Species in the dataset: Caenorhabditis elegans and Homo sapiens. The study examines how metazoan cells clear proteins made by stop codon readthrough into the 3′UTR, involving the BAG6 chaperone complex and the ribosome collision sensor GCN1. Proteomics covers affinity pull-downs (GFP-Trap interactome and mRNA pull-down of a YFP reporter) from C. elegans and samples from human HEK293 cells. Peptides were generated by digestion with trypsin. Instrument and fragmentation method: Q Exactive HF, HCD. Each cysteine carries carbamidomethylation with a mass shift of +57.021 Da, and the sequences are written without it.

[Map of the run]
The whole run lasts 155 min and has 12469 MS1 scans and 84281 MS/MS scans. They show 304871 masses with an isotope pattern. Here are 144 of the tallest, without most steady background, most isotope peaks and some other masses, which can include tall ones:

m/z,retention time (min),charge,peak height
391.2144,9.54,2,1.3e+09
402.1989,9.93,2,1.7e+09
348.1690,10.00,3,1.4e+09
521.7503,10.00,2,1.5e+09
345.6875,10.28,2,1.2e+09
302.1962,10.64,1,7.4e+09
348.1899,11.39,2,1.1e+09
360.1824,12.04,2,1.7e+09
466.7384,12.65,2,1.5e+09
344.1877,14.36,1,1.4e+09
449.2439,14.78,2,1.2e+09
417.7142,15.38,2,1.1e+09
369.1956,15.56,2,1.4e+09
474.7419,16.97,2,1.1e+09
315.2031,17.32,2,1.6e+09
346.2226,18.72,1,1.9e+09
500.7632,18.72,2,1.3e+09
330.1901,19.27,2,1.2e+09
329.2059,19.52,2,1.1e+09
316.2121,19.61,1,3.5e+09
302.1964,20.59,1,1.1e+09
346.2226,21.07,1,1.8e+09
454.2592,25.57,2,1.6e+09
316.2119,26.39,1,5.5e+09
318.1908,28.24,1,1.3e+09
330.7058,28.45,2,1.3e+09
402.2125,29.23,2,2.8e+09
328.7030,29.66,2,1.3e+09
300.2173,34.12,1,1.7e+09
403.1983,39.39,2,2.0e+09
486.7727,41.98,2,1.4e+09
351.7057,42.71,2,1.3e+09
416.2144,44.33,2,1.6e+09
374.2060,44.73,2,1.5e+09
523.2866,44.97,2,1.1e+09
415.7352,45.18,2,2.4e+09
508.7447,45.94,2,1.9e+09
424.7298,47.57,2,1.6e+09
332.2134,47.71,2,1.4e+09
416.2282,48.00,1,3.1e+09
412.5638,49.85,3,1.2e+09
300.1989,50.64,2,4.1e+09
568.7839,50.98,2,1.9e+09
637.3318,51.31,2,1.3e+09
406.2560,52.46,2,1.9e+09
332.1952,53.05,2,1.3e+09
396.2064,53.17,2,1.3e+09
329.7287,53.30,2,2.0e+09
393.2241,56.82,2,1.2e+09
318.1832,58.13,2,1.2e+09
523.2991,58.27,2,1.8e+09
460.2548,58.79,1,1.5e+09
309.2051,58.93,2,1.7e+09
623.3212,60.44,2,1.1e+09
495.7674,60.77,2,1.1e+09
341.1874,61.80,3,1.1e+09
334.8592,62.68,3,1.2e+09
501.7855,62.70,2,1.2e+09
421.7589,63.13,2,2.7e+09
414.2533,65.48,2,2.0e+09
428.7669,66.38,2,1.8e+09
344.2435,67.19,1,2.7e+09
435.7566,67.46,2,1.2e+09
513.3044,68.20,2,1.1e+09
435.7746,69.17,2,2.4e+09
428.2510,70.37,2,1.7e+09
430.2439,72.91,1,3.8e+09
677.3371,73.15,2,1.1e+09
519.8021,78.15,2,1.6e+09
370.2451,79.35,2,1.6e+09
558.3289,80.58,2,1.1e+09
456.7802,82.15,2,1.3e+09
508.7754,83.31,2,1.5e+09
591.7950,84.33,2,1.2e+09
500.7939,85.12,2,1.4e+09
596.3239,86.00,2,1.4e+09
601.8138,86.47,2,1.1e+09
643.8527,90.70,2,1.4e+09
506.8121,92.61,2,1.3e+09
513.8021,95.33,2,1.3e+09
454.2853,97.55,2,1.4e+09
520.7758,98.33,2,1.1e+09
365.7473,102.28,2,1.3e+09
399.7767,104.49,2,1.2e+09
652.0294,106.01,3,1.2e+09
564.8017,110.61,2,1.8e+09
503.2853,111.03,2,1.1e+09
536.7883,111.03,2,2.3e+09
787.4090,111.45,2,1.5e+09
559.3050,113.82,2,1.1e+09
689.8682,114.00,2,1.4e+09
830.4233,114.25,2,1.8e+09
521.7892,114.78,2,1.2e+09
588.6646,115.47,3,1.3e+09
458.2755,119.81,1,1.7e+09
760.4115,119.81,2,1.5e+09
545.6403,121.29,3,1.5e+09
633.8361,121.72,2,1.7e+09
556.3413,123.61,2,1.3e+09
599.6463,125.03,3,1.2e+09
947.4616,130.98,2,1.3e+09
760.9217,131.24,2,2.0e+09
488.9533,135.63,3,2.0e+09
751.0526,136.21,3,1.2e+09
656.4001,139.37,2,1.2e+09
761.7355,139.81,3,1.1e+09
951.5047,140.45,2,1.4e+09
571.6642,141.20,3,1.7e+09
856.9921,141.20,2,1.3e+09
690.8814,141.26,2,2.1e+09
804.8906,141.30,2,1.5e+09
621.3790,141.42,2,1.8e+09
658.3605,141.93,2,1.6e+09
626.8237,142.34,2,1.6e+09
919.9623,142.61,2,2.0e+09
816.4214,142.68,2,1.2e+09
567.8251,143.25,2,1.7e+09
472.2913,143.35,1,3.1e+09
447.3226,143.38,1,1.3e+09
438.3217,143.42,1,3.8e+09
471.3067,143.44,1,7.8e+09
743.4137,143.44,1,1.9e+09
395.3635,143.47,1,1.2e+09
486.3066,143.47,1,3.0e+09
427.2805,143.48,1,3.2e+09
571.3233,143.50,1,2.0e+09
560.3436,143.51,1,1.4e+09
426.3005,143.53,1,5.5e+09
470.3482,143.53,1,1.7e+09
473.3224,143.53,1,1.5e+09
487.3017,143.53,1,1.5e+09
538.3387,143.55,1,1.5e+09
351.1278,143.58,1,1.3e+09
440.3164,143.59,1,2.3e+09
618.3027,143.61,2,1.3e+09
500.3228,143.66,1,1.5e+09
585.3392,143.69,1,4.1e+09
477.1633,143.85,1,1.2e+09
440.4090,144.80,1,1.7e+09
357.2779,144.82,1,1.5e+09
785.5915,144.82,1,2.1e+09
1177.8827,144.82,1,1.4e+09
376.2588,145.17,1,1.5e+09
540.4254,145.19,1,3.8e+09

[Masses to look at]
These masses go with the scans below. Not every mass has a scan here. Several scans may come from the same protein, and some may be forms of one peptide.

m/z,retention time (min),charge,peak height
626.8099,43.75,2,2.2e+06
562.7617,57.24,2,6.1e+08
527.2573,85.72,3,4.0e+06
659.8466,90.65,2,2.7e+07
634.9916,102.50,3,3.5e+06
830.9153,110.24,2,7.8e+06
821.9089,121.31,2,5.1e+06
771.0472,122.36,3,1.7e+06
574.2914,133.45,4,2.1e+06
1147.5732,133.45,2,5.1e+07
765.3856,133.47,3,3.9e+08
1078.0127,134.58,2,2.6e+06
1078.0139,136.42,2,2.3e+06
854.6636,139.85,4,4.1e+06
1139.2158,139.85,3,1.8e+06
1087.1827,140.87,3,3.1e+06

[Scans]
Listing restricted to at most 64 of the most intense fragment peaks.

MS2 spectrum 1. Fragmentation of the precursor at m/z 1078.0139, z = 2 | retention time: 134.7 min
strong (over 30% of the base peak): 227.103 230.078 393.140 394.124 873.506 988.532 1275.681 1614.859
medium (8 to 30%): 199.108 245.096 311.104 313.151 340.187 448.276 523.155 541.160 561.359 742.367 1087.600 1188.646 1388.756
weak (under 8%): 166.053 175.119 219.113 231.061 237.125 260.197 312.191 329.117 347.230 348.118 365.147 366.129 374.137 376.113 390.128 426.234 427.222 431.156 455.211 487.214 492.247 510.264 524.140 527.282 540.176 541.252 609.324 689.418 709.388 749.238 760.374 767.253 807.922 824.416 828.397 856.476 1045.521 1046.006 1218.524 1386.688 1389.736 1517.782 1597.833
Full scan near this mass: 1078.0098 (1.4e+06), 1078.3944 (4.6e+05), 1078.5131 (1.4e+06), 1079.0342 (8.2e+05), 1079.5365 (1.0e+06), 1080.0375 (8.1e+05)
Assigned peaks:
* 260.197 = y2 +IK
* 347.230 = y3 +S
* 448.276 = y4 +T
* 561.359 = y5 +L
* 689.418 = y6 +Q
* 873.506 = y8 +PS
* 988.532 = y9 +D
* 1087.600 = y10 +V
* 1188.646 = y11 +T
* 1275.681 = y12 +S
* 1388.756 = y13 +I
* 1614.859 = y15 +PE
* 231.061 = b2 +DN[+0.9840]
* 394.124 = b3 +Y
* 541.160 = b4 +M[+15.9949]
* 767.253 = b6 +PE
* 856.476 = y8-NH3
* 1597.833 = y15-NH3
* 376.113 = b3-H2O
* 523.155 = b4-H2O
* 524.140 = b4-NH3
* 749.238 = b6-H2O
* 366.129 = a3
* 1046.006 = parent-CH4SO++
* 199.108 = internal PE-CO
* 227.103 = internal PE
* 245.096 = internal M[+15.9949]P
* 311.104 = internal YM[+15.9949]
* 313.151 = internal PSQ
* 340.187 = internal PEI
* 374.137 = internal M[+15.9949]PE
* 426.234 = internal PSQL
* 527.282 = internal PSQLT
Possible peptides:
1) DN[+0.9840]YM[+15.9949]PEISTVDPSQLTSIK, probability 0.95
Source protein: Small ribosomal subunit protein eS17 (rps-17, O01692)

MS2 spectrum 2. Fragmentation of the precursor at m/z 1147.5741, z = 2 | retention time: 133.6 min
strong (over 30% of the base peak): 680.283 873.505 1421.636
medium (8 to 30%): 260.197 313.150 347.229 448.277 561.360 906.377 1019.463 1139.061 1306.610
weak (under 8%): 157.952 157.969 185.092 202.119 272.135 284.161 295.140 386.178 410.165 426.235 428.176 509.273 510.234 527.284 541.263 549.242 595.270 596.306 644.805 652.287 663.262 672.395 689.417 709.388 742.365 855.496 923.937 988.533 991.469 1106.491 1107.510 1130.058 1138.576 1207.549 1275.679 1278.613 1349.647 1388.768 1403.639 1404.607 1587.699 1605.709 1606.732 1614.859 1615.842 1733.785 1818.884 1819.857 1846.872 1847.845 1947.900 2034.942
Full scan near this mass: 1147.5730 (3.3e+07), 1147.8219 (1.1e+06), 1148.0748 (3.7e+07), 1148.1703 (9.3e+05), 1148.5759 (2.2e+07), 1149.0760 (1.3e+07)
Relative to scan 1, the neutral mass is about 139.12 Da heavier. The peaks in common include scan 1's y4, y5, y6, y8, y9, y12, y13 and y15. Shifted by that mass: that scan's b4 to 680.283 (b5 here), b6 to 906.377 (b7 here).
Assigned peaks:
* 260.197 = y2 +IK
* 347.229 = y3 +S
* 448.277 = y4 +T
* 561.360 = y5 +L
* 689.417 = y6 +Q
* 873.505 = y8 +PS
* 988.533 = y9 +D
* 1275.679 = y12 +STV
* 1388.768 = y13 +I
* 1614.859 = y15 +PE
* 272.135 = b2 +RD
* 386.178 = b3 +N
* 549.242 = b4 +Y
* 680.283 = b5 +M
* 906.377 = b7 +PE
* 1019.463 = b8 +I
* 1106.491 = b9 +S
* 1207.549 = b10 +T
* 1306.610 = b11 +V
* 1421.636 = b12 +D
* 1605.709 = b14 +PS
* 1733.785 = b15 +Q
* 1846.872 = b16 +L
* 923.937 = b16++
* 1947.900 = b17 +T
* 2034.942 = b18 +S
* 672.395 = y6-NH3
* 855.496 = y8-H2O
* 663.262 = b5-NH3
* 595.270 = b10-H2O++
* 644.805 = b11-H2O++
* 1404.607 = b12-NH3
* 1587.699 = b14-H2O
* 652.287 = a5
* 991.469 = a8
* 1278.613 = a11
* 1139.061 = parent-NH3++
* 185.092 = internal PS
* 295.140 = internal PSQ-H2O
* 313.150 = internal PSQ
* 426.235 = internal PSQL
* 428.176 = internal DPSQ
* 527.284 = internal PSQLT
Possible peptides:
1) RDNYMPEISTVDPSQLTSIK, probability 0.99
Source protein: Small ribosomal subunit protein eS17 (rps-17, O01692)

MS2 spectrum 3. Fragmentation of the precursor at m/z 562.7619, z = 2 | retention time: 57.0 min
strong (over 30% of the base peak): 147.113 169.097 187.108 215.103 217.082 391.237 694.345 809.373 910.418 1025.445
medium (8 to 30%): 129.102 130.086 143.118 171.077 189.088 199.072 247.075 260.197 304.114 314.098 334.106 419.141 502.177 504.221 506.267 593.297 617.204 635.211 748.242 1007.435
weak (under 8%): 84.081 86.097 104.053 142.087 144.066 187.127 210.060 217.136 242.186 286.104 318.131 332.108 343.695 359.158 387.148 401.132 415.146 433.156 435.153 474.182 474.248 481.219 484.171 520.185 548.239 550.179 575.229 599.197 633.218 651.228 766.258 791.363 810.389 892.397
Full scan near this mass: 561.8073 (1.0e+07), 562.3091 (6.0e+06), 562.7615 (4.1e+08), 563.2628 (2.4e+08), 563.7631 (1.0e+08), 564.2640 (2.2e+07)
Assigned peaks:
* 147.113 = y1 +K
* 260.197 = y2 +L
* 391.237 = y3 +M
* 506.267 = y4 +D
* 593.297 = y5 +S
* 694.345 = y6 +T
* 809.373 = y7 +D
* 910.418 = y8 +T
* 1025.445 = y9 +D
* 215.103 = b2 +VD
* 129.102 = y1-H2O
* 130.086 = y1-NH3
* 242.186 = y2-H2O
* 791.363 = y7-H2O
* 1007.435 = y9-H2O
* 504.221 = y9-H2O++
* 187.108 = a2
* 171.077 = internal TS-H2O
* 189.088 = internal TS
* 199.072 = internal DT-H2O
* 217.082 = internal DT
* 247.075 = internal DM
* 286.104 = internal DTS-H2O
* 304.114 = internal DTS
* 314.098 = internal DTD-H2O
* 318.131 = internal TDT
* 332.108 = internal DTD
* 334.106 = internal SDM
* 419.141 = internal DTSD
* 433.156 = internal DTDT
* 435.153 = internal TSDM
* 84.081 = imm. K-NH3
* 86.097 = imm. L/I
* 104.053 = imm. M
Possible peptides:
1) VDTDTSDMLK, probability 0.99
Source protein: Small ribosomal subunit protein eS17 (rps-17, O01692)

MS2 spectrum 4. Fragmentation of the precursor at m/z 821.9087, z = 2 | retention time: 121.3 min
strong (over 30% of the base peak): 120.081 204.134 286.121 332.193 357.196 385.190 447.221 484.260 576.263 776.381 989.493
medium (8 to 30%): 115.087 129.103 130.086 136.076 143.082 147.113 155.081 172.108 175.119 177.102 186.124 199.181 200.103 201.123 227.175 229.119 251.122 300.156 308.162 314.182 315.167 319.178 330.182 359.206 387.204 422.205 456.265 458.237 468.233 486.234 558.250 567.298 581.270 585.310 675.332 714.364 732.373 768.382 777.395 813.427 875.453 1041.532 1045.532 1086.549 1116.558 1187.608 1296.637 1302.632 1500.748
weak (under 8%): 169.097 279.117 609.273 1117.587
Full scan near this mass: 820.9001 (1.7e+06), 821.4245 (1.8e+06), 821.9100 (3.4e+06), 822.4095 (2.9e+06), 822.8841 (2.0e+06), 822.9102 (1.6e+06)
Assigned peaks:
* 147.113 = y1 +K
* 204.134 = y2 +G
* 332.193 = y3 +Q
* 447.221 = y4 +D
* 576.263 = y5 +E
* 675.332 = y6 +V
* 776.381 = y7 +T
* 875.453 = y8 +V
* 989.493 = y9 +N
* 1086.549 = y10 +P
* 1296.637 = y12 +N[-17.0265]L
* 1500.748 = y14 +GF
* 143.082 = b2 +AA
* 200.103 = b3 +G
* 129.103 = y1-H2O
* 130.086 = y1-NH3
* 186.124 = y2-H2O
* 314.182 = y3-H2O
* 315.167 = y3-NH3
* 558.250 = y5-H2O
* 115.087 = a2
* 172.108 = a3
* 201.123 = internal VT
* 229.119 = internal VE
* 308.162 = internal N[-17.0265]LP
* 422.205 = internal N[-17.0265]LPN
* 120.081 = imm. F
Possible peptides:
1) AAGFN[-17.0265]LPNVTVEDQGK, probability 0.70
Source protein: Small ribosomal subunit protein eS17 (rps-17, O01692), if the peptide is right

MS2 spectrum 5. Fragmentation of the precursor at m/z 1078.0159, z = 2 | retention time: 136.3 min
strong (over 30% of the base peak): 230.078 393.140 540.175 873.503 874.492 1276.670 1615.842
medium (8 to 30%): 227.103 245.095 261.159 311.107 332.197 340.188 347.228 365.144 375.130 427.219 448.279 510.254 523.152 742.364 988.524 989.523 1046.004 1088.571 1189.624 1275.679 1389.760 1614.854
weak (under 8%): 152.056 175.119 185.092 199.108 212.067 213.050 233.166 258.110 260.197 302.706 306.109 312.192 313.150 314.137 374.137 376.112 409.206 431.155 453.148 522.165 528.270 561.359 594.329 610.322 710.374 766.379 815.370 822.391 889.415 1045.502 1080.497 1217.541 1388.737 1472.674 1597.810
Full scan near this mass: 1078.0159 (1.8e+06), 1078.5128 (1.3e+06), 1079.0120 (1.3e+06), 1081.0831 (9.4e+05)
The same precursor as scan 1, but 2 min later. A modification may sit on another residue here, which would move the fragments between the two sites. Recurring here: scan 1's y2, y3, y4 and y5.
Assigned peaks:
* 260.197 = y2 +IK
* 347.228 = y3 +S
* 448.279 = y4 +T
* 561.359 = y5 +L
* 874.492 = y8 +PSQ[+0.9840]
* 989.523 = y9 +D
* 1088.571 = y10 +V
* 1189.624 = y11 +T
* 1276.670 = y12 +S
* 1389.760 = y13 +I
* 1615.842 = y15 +PE
* 230.078 = b2 +DN
* 393.140 = b3 +Y
* 540.175 = b4 +M[+15.9949]
* 1597.810 = y15-H2O
* 212.067 = b2-H2O
* 213.050 = b2-NH3
* 375.130 = b3-H2O
* 376.112 = b3-NH3
* 522.165 = b4-H2O
* 523.152 = b4-NH3
* 365.144 = a3
* 1046.004 = parent-CH4SO++
* 185.092 = internal PS
* 199.108 = internal PE-CO
* 227.103 = internal PE
* 245.095 = internal M[+15.9949]P
* 311.107 = internal YM[+15.9949]
* 314.137 = internal PSQ[+0.9840]
* 340.188 = internal PEI
* 374.137 = internal M[+15.9949]PE
* 427.219 = internal PEIS
* 528.270 = internal PEIST
Possible peptides:
1) DNYM[+15.9949]PEISTVDPSQ[+0.9840]LTSIK, probability 0.90
Source protein: Small ribosomal subunit protein eS17 (rps-17, O01692)

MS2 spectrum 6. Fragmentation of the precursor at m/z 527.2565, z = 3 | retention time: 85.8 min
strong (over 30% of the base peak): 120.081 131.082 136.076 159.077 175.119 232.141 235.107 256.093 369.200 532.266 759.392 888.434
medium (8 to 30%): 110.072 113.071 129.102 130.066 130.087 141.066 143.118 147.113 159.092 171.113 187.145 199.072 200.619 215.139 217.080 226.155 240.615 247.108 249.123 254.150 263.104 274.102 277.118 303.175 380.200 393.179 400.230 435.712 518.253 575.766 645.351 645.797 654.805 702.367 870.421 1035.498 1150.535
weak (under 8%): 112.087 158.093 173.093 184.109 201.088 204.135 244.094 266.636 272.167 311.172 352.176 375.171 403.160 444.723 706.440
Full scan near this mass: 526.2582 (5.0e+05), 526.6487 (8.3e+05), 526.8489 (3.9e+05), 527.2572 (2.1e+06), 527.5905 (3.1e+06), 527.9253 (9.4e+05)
Assigned peaks:
* 175.119 = y1 +R
* 232.141 = y2 +G
* 369.200 = y3 +H
* 532.266 = y4 +Y
* 266.636 = y4++
* 645.351 = y5 +I
* 702.367 = y6 +G
* 759.392 = y7 +G
* 380.200 = y7++
* 888.434 = y8 +E
* 444.723 = y8++
* 1035.498 = y9 +F
* 518.253 = y9++
* 1150.535 = y10 +D
* 575.766 = y10++
* 654.805 = y12++ +GT
* 159.077 = b2 +GT
* 158.093 = y1-NH3
* 352.176 = y3-NH3
* 870.421 = y8-H2O
* 435.712 = y8-H2O++
* 645.797 = y12-H2O++
* 141.066 = b2-H2O
* 254.150 = b3-H2O
* 311.172 = b4-H2O
* 131.082 = a2
* 143.118 = internal LG-CO
* 171.113 = internal LG
* 187.145 = internal TL-CO
* 215.139 = internal TL
* 235.107 = internal DF-CO
* 244.094 = internal EGG
* 249.123 = internal FE-CO
* 256.093 = internal GTD-H2O
* 263.104 = internal DF
* 274.102 = internal GTD
* 277.118 = internal FE
* 110.072 = imm. H
* 112.087 = imm. R-NH3
* 120.081 = imm. F
* 136.076 = imm. Y
Possible peptides:
1) GTLGTDFEGGIYHGR, probability 0.99
Source protein: UBC core domain-containing protein (ubc-6, Q18931)

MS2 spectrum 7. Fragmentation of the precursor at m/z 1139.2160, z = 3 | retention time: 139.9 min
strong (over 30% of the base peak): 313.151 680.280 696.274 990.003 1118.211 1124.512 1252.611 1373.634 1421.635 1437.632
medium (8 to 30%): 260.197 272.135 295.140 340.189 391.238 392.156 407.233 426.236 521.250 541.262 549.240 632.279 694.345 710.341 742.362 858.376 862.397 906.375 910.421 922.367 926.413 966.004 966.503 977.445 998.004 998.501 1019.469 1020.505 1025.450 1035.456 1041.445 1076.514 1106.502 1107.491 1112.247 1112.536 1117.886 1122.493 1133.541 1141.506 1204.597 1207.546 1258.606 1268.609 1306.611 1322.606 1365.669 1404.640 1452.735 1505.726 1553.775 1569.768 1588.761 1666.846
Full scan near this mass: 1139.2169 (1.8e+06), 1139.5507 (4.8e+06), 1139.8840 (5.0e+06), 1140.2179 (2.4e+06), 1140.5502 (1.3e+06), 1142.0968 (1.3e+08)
Against scan 2, this peptide measures about 1121.49 Da heavier. The peaks in common include scan 2's b2, b4 and y2.
Assigned peaks:
* 260.197 = y2 +LK
* 391.238 = y3 +M
* 694.345 = y6 +TSD
* 910.421 = y8 +TD
* 1025.450 = y9 +D
* 1124.512 = y10 +V
* 1252.611 = y11 +K
* 1452.735 = y13 +SI
* 1553.775 = y14 +T
* 1666.846 = y15 +L
* 990.003 = y18++ +PSQ
* 272.135 = b2 +RD
* 549.240 = b4 +NY
* 696.274 = b5 +M[+15.9949]
* 922.367 = b7 +PE
* 1035.456 = b8 +I
* 1122.493 = b9 +S
* 1322.606 = b11 +TV
* 1437.632 = b12 +D
* 1106.502 = y10-H2O
* 1107.491 = y10-NH3
* 632.279 = b5-CH4SO
* 858.376 = b7-CH4SO
* 1258.606 = b11-CH4SO
* 1373.634 = b12-CH4SO
* 521.250 = a4
* 1117.886 = parent-CH4SO+++
* 1133.541 = parent-NH3+++
* 295.140 = internal PSQ-H2O
* 313.151 = internal PSQ
* 340.189 = internal PEI
* 426.236 = internal PSQL
Possible peptides:
1) RDNYM[+15.9949]PEISTVDPSQLTSIKVDTDTSDMLK, probability 0.99
Source protein: Small ribosomal subunit protein eS17 (rps-17, O01692)

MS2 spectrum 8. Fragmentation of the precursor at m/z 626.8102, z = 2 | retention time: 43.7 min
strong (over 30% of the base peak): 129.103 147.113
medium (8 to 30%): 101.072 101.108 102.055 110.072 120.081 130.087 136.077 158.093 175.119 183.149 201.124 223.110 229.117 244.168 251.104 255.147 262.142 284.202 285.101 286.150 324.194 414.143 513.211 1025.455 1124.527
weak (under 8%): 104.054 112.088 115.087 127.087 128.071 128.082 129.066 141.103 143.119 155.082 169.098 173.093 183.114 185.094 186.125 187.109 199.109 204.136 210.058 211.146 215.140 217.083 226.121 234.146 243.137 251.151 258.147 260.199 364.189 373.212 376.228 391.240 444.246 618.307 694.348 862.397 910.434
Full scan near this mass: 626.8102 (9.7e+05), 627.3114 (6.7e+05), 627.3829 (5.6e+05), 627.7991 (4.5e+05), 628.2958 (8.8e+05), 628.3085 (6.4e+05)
Compared with scan 3, the neutral mass is about 128.10 Da heavier. Recurring here: that scan's y1, y2, y3, y6, y8 and y9.
Assigned peaks:
* 147.113 = y1 +K
* 260.199 = y2 +L
* 391.240 = y3 +M
* 694.348 = y6 +TSD
* 910.434 = y8 +TD
* 1025.455 = y9 +D
* 1124.527 = y10 +V
* 444.246 = b4
* 862.397 = b8
* 129.103 = y1-H2O
* 130.087 = y1-NH3
* 211.146 = b2-NH3
* 101.108 = a1
* 618.307 = parent-NH3++
* 104.054 = imm. M
Possible peptides:
1) KVDTDTSDMLK, probability 0.99
Source protein: Small ribosomal subunit protein eS17 (rps-17, O01692)

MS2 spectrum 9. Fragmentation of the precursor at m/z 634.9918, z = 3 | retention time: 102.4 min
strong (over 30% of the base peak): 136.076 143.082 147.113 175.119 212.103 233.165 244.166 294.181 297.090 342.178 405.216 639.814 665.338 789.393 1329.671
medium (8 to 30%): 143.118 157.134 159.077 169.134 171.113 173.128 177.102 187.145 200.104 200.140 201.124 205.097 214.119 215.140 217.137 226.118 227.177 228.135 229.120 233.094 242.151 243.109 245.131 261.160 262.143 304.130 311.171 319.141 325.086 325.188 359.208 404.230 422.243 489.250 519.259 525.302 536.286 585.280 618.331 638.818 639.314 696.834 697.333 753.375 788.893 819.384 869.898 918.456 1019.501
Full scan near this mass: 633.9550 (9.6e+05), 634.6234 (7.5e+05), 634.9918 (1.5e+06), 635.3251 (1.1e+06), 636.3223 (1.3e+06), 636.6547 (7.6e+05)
Assigned peaks:
* 147.113 = y1 +K
* 262.143 = y2 +N[+0.9840]
* 819.384 = y7
* 918.456 = y8 +V
* 1019.501 = y9 +T
* 1329.671 = y12 +PNV
* 665.338 = y12++
* 143.082 = b2 +AA
* 200.104 = b3 +G
Possible peptides:
1) AAGFNLPNVTVEDQGKN[+0.9840]K, probability 0.80
2) AAGFNLPNVTVEDQ[+0.9840]GKNK, probability 0.05
Source protein: Small ribosomal subunit protein eS17 (rps-17, O01692)

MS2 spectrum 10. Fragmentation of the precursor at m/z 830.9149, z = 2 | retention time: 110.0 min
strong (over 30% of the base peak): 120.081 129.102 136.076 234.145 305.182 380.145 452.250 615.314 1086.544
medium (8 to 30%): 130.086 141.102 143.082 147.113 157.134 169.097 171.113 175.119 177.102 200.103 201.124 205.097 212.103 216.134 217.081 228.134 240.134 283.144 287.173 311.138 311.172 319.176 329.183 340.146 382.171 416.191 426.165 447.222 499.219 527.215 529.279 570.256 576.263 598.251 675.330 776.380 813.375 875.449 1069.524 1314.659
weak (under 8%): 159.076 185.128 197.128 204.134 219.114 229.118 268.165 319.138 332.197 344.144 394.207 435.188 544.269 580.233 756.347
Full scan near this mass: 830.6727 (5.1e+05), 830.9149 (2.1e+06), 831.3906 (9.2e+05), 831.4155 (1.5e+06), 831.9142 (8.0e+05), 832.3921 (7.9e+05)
Assigned peaks:
* 147.113 = y1 +K
* 204.134 = y2 +G
* 332.197 = y3 +Q
* 447.222 = y4 +D
* 576.263 = y5 +E
* 675.330 = y6 +V
* 776.380 = y7 +T
* 875.449 = y8 +V
* 1086.544 = y10 +PN
* 1314.659 = y12 +N[+0.9840]L
* 143.082 = b2 +AA
* 200.103 = b3 +G
* 129.102 = y1-H2O
* 130.086 = y1-NH3
* 1069.524 = y10-NH3
* 311.172 = internal PNV
* 344.144 = internal VED
* 120.081 = imm. F
Possible peptides:
1) AAGFN[+0.9840]LPNVTVEDQGK, probability 0.98
Source protein: Small ribosomal subunit protein eS17 (rps-17, O01692)

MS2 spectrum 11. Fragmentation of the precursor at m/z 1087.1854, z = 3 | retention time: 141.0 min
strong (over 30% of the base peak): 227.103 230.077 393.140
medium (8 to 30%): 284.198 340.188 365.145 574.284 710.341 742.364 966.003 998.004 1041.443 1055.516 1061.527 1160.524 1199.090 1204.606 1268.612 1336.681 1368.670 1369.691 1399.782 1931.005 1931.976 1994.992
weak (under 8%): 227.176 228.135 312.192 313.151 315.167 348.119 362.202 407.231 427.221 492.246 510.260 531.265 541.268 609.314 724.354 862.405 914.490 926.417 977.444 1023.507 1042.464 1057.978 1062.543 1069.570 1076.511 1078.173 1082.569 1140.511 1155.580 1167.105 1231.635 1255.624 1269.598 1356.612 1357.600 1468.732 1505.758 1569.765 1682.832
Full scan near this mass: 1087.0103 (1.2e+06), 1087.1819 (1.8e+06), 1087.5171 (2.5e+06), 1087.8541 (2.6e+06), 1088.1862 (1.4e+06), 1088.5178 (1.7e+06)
Assigned peaks:
* 407.231 = y3 +M[+15.9949]LK
* 710.341 = y6 +TSD
* 926.417 = y8 +TD
* 1041.443 = y9 +D
* 1140.511 = y10 +V
* 1268.612 = y11 +K
* 1468.732 = y13 +SI
* 1569.765 = y14 +T
* 1682.832 = y15 +L
* 1994.992 = y18 +PSQ
* 998.004 = y18++
* 1055.516 = y19++ +D
* 1155.580 = y21++ +TV
* 1199.090 = y22++ +S
* 1255.624 = y23++ +I
* 1368.670 = y25++ +PE
* 230.077 = b2 +DN
* 393.140 = b3 +Y
* 977.444 = y9-CH4SO
* 1076.511 = y10-CH4SO
* 1204.606 = y11-CH4SO
* 1931.005 = y18-CH4SO
* 966.003 = y18-CH4SO++
* 1336.681 = y25-CH4SO++
* 365.145 = a3
* 227.103 = internal PE
* 313.151 = internal PSQ
* 340.188 = internal PEI
* 427.221 = internal PEIS
Possible peptides:
1) DNYMPEISTVDPSQLTSIKVDTDTSDM[+15.9949]LK, probability 0.99
Source protein: Small ribosomal subunit protein eS17 (rps-17, O01692)

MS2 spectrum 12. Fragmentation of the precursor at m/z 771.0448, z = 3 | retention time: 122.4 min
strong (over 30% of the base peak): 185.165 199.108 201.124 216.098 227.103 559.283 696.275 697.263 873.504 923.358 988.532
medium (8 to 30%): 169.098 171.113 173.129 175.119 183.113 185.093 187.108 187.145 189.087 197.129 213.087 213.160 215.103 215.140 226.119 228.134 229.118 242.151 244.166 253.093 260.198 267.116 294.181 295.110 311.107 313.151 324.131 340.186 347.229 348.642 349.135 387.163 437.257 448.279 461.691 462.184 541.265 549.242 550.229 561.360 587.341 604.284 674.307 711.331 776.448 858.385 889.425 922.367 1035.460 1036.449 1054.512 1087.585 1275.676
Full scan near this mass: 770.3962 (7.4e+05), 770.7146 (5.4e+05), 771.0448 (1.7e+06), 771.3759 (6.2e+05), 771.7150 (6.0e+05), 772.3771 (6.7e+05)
Compared with scan 5, this peptide measures about 156.10 Da heavier. The peaks in common include scan 5's y2, y3, y4 and y5.
Assigned peaks:
* 260.198 = y2 +IK
* 347.229 = y3 +S
* 448.279 = y4 +T
* 561.360 = y5 +L
* 776.448 = y7 +SQ
* 873.504 = y8 +P
* 437.257 = y8++
* 988.532 = y9 +D
* 1087.585 = y10 +V
* 1275.676 = y12 +ST
* 387.163 = b3 +RDN[+0.9840]
* 550.229 = b4 +Y
* 697.263 = b5 +M[+15.9949]
* 349.135 = b5++
* 923.358 = b7 +PE
* 462.184 = b7++
* 1036.449 = b8 +I
* 313.151 = internal PSQ
* 340.186 = internal PEI
Possible peptides:
1) RDN[+0.9840]YM[+15.9949]PEISTVDPSQLTSIK, probability 0.95
Source protein: Small ribosomal subunit protein eS17 (rps-17, O01692)

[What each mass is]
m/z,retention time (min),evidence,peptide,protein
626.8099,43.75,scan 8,KVDTDTSDMLK,rps-17
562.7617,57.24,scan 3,VDTDTSDMLK,rps-17
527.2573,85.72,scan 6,GTLGTDFEGGIYHGR,ubc-6
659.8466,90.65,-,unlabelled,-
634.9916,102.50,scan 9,AAGFNLPNVTVEDQGKN[+0.9840]K (site uncertain),rps-17
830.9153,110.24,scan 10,AAGFN[+0.9840]LPNVTVEDQGK,rps-17
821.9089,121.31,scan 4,AAGFN[-17.0265]LPNVTVEDQGK (uncertain),"rps-17, if the peptide is right"
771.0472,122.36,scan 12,RDN[+0.9840]YM[+15.9949]PEISTVDPSQLTSIK,rps-17
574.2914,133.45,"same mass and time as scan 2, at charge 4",RDNYMPEISTVDPSQLTSIK,rps-17
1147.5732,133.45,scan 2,RDNYMPEISTVDPSQLTSIK,rps-17
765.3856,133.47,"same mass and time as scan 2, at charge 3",RDNYMPEISTVDPSQLTSIK,rps-17
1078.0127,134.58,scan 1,DN[+0.9840]YM[+15.9949]PEISTVDPSQLTSIK,rps-17
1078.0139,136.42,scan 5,DNYM[+15.9949]PEISTVDPSQ[+0.9840]LTSIK,rps-17
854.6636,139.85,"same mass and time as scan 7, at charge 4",RDNYM[+15.9949]PEISTVDPSQLTSIKVDTDTSDMLK,rps-17
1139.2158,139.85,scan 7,RDNYM[+15.9949]PEISTVDPSQLTSIKVDTDTSDMLK,rps-17
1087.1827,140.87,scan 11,DNYMPEISTVDPSQLTSIKVDTDTSDM[+15.9949]LK,rps-17

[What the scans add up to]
- Scans 1, 2, 3, 5, 7, 8, 9, 10, 11 and 12: 8 peptides of Small ribosomal subunit protein eS17 (rps-17, O01692). These scans cover residues 81-128 of its 130 residues. Scan 4 may belong here too.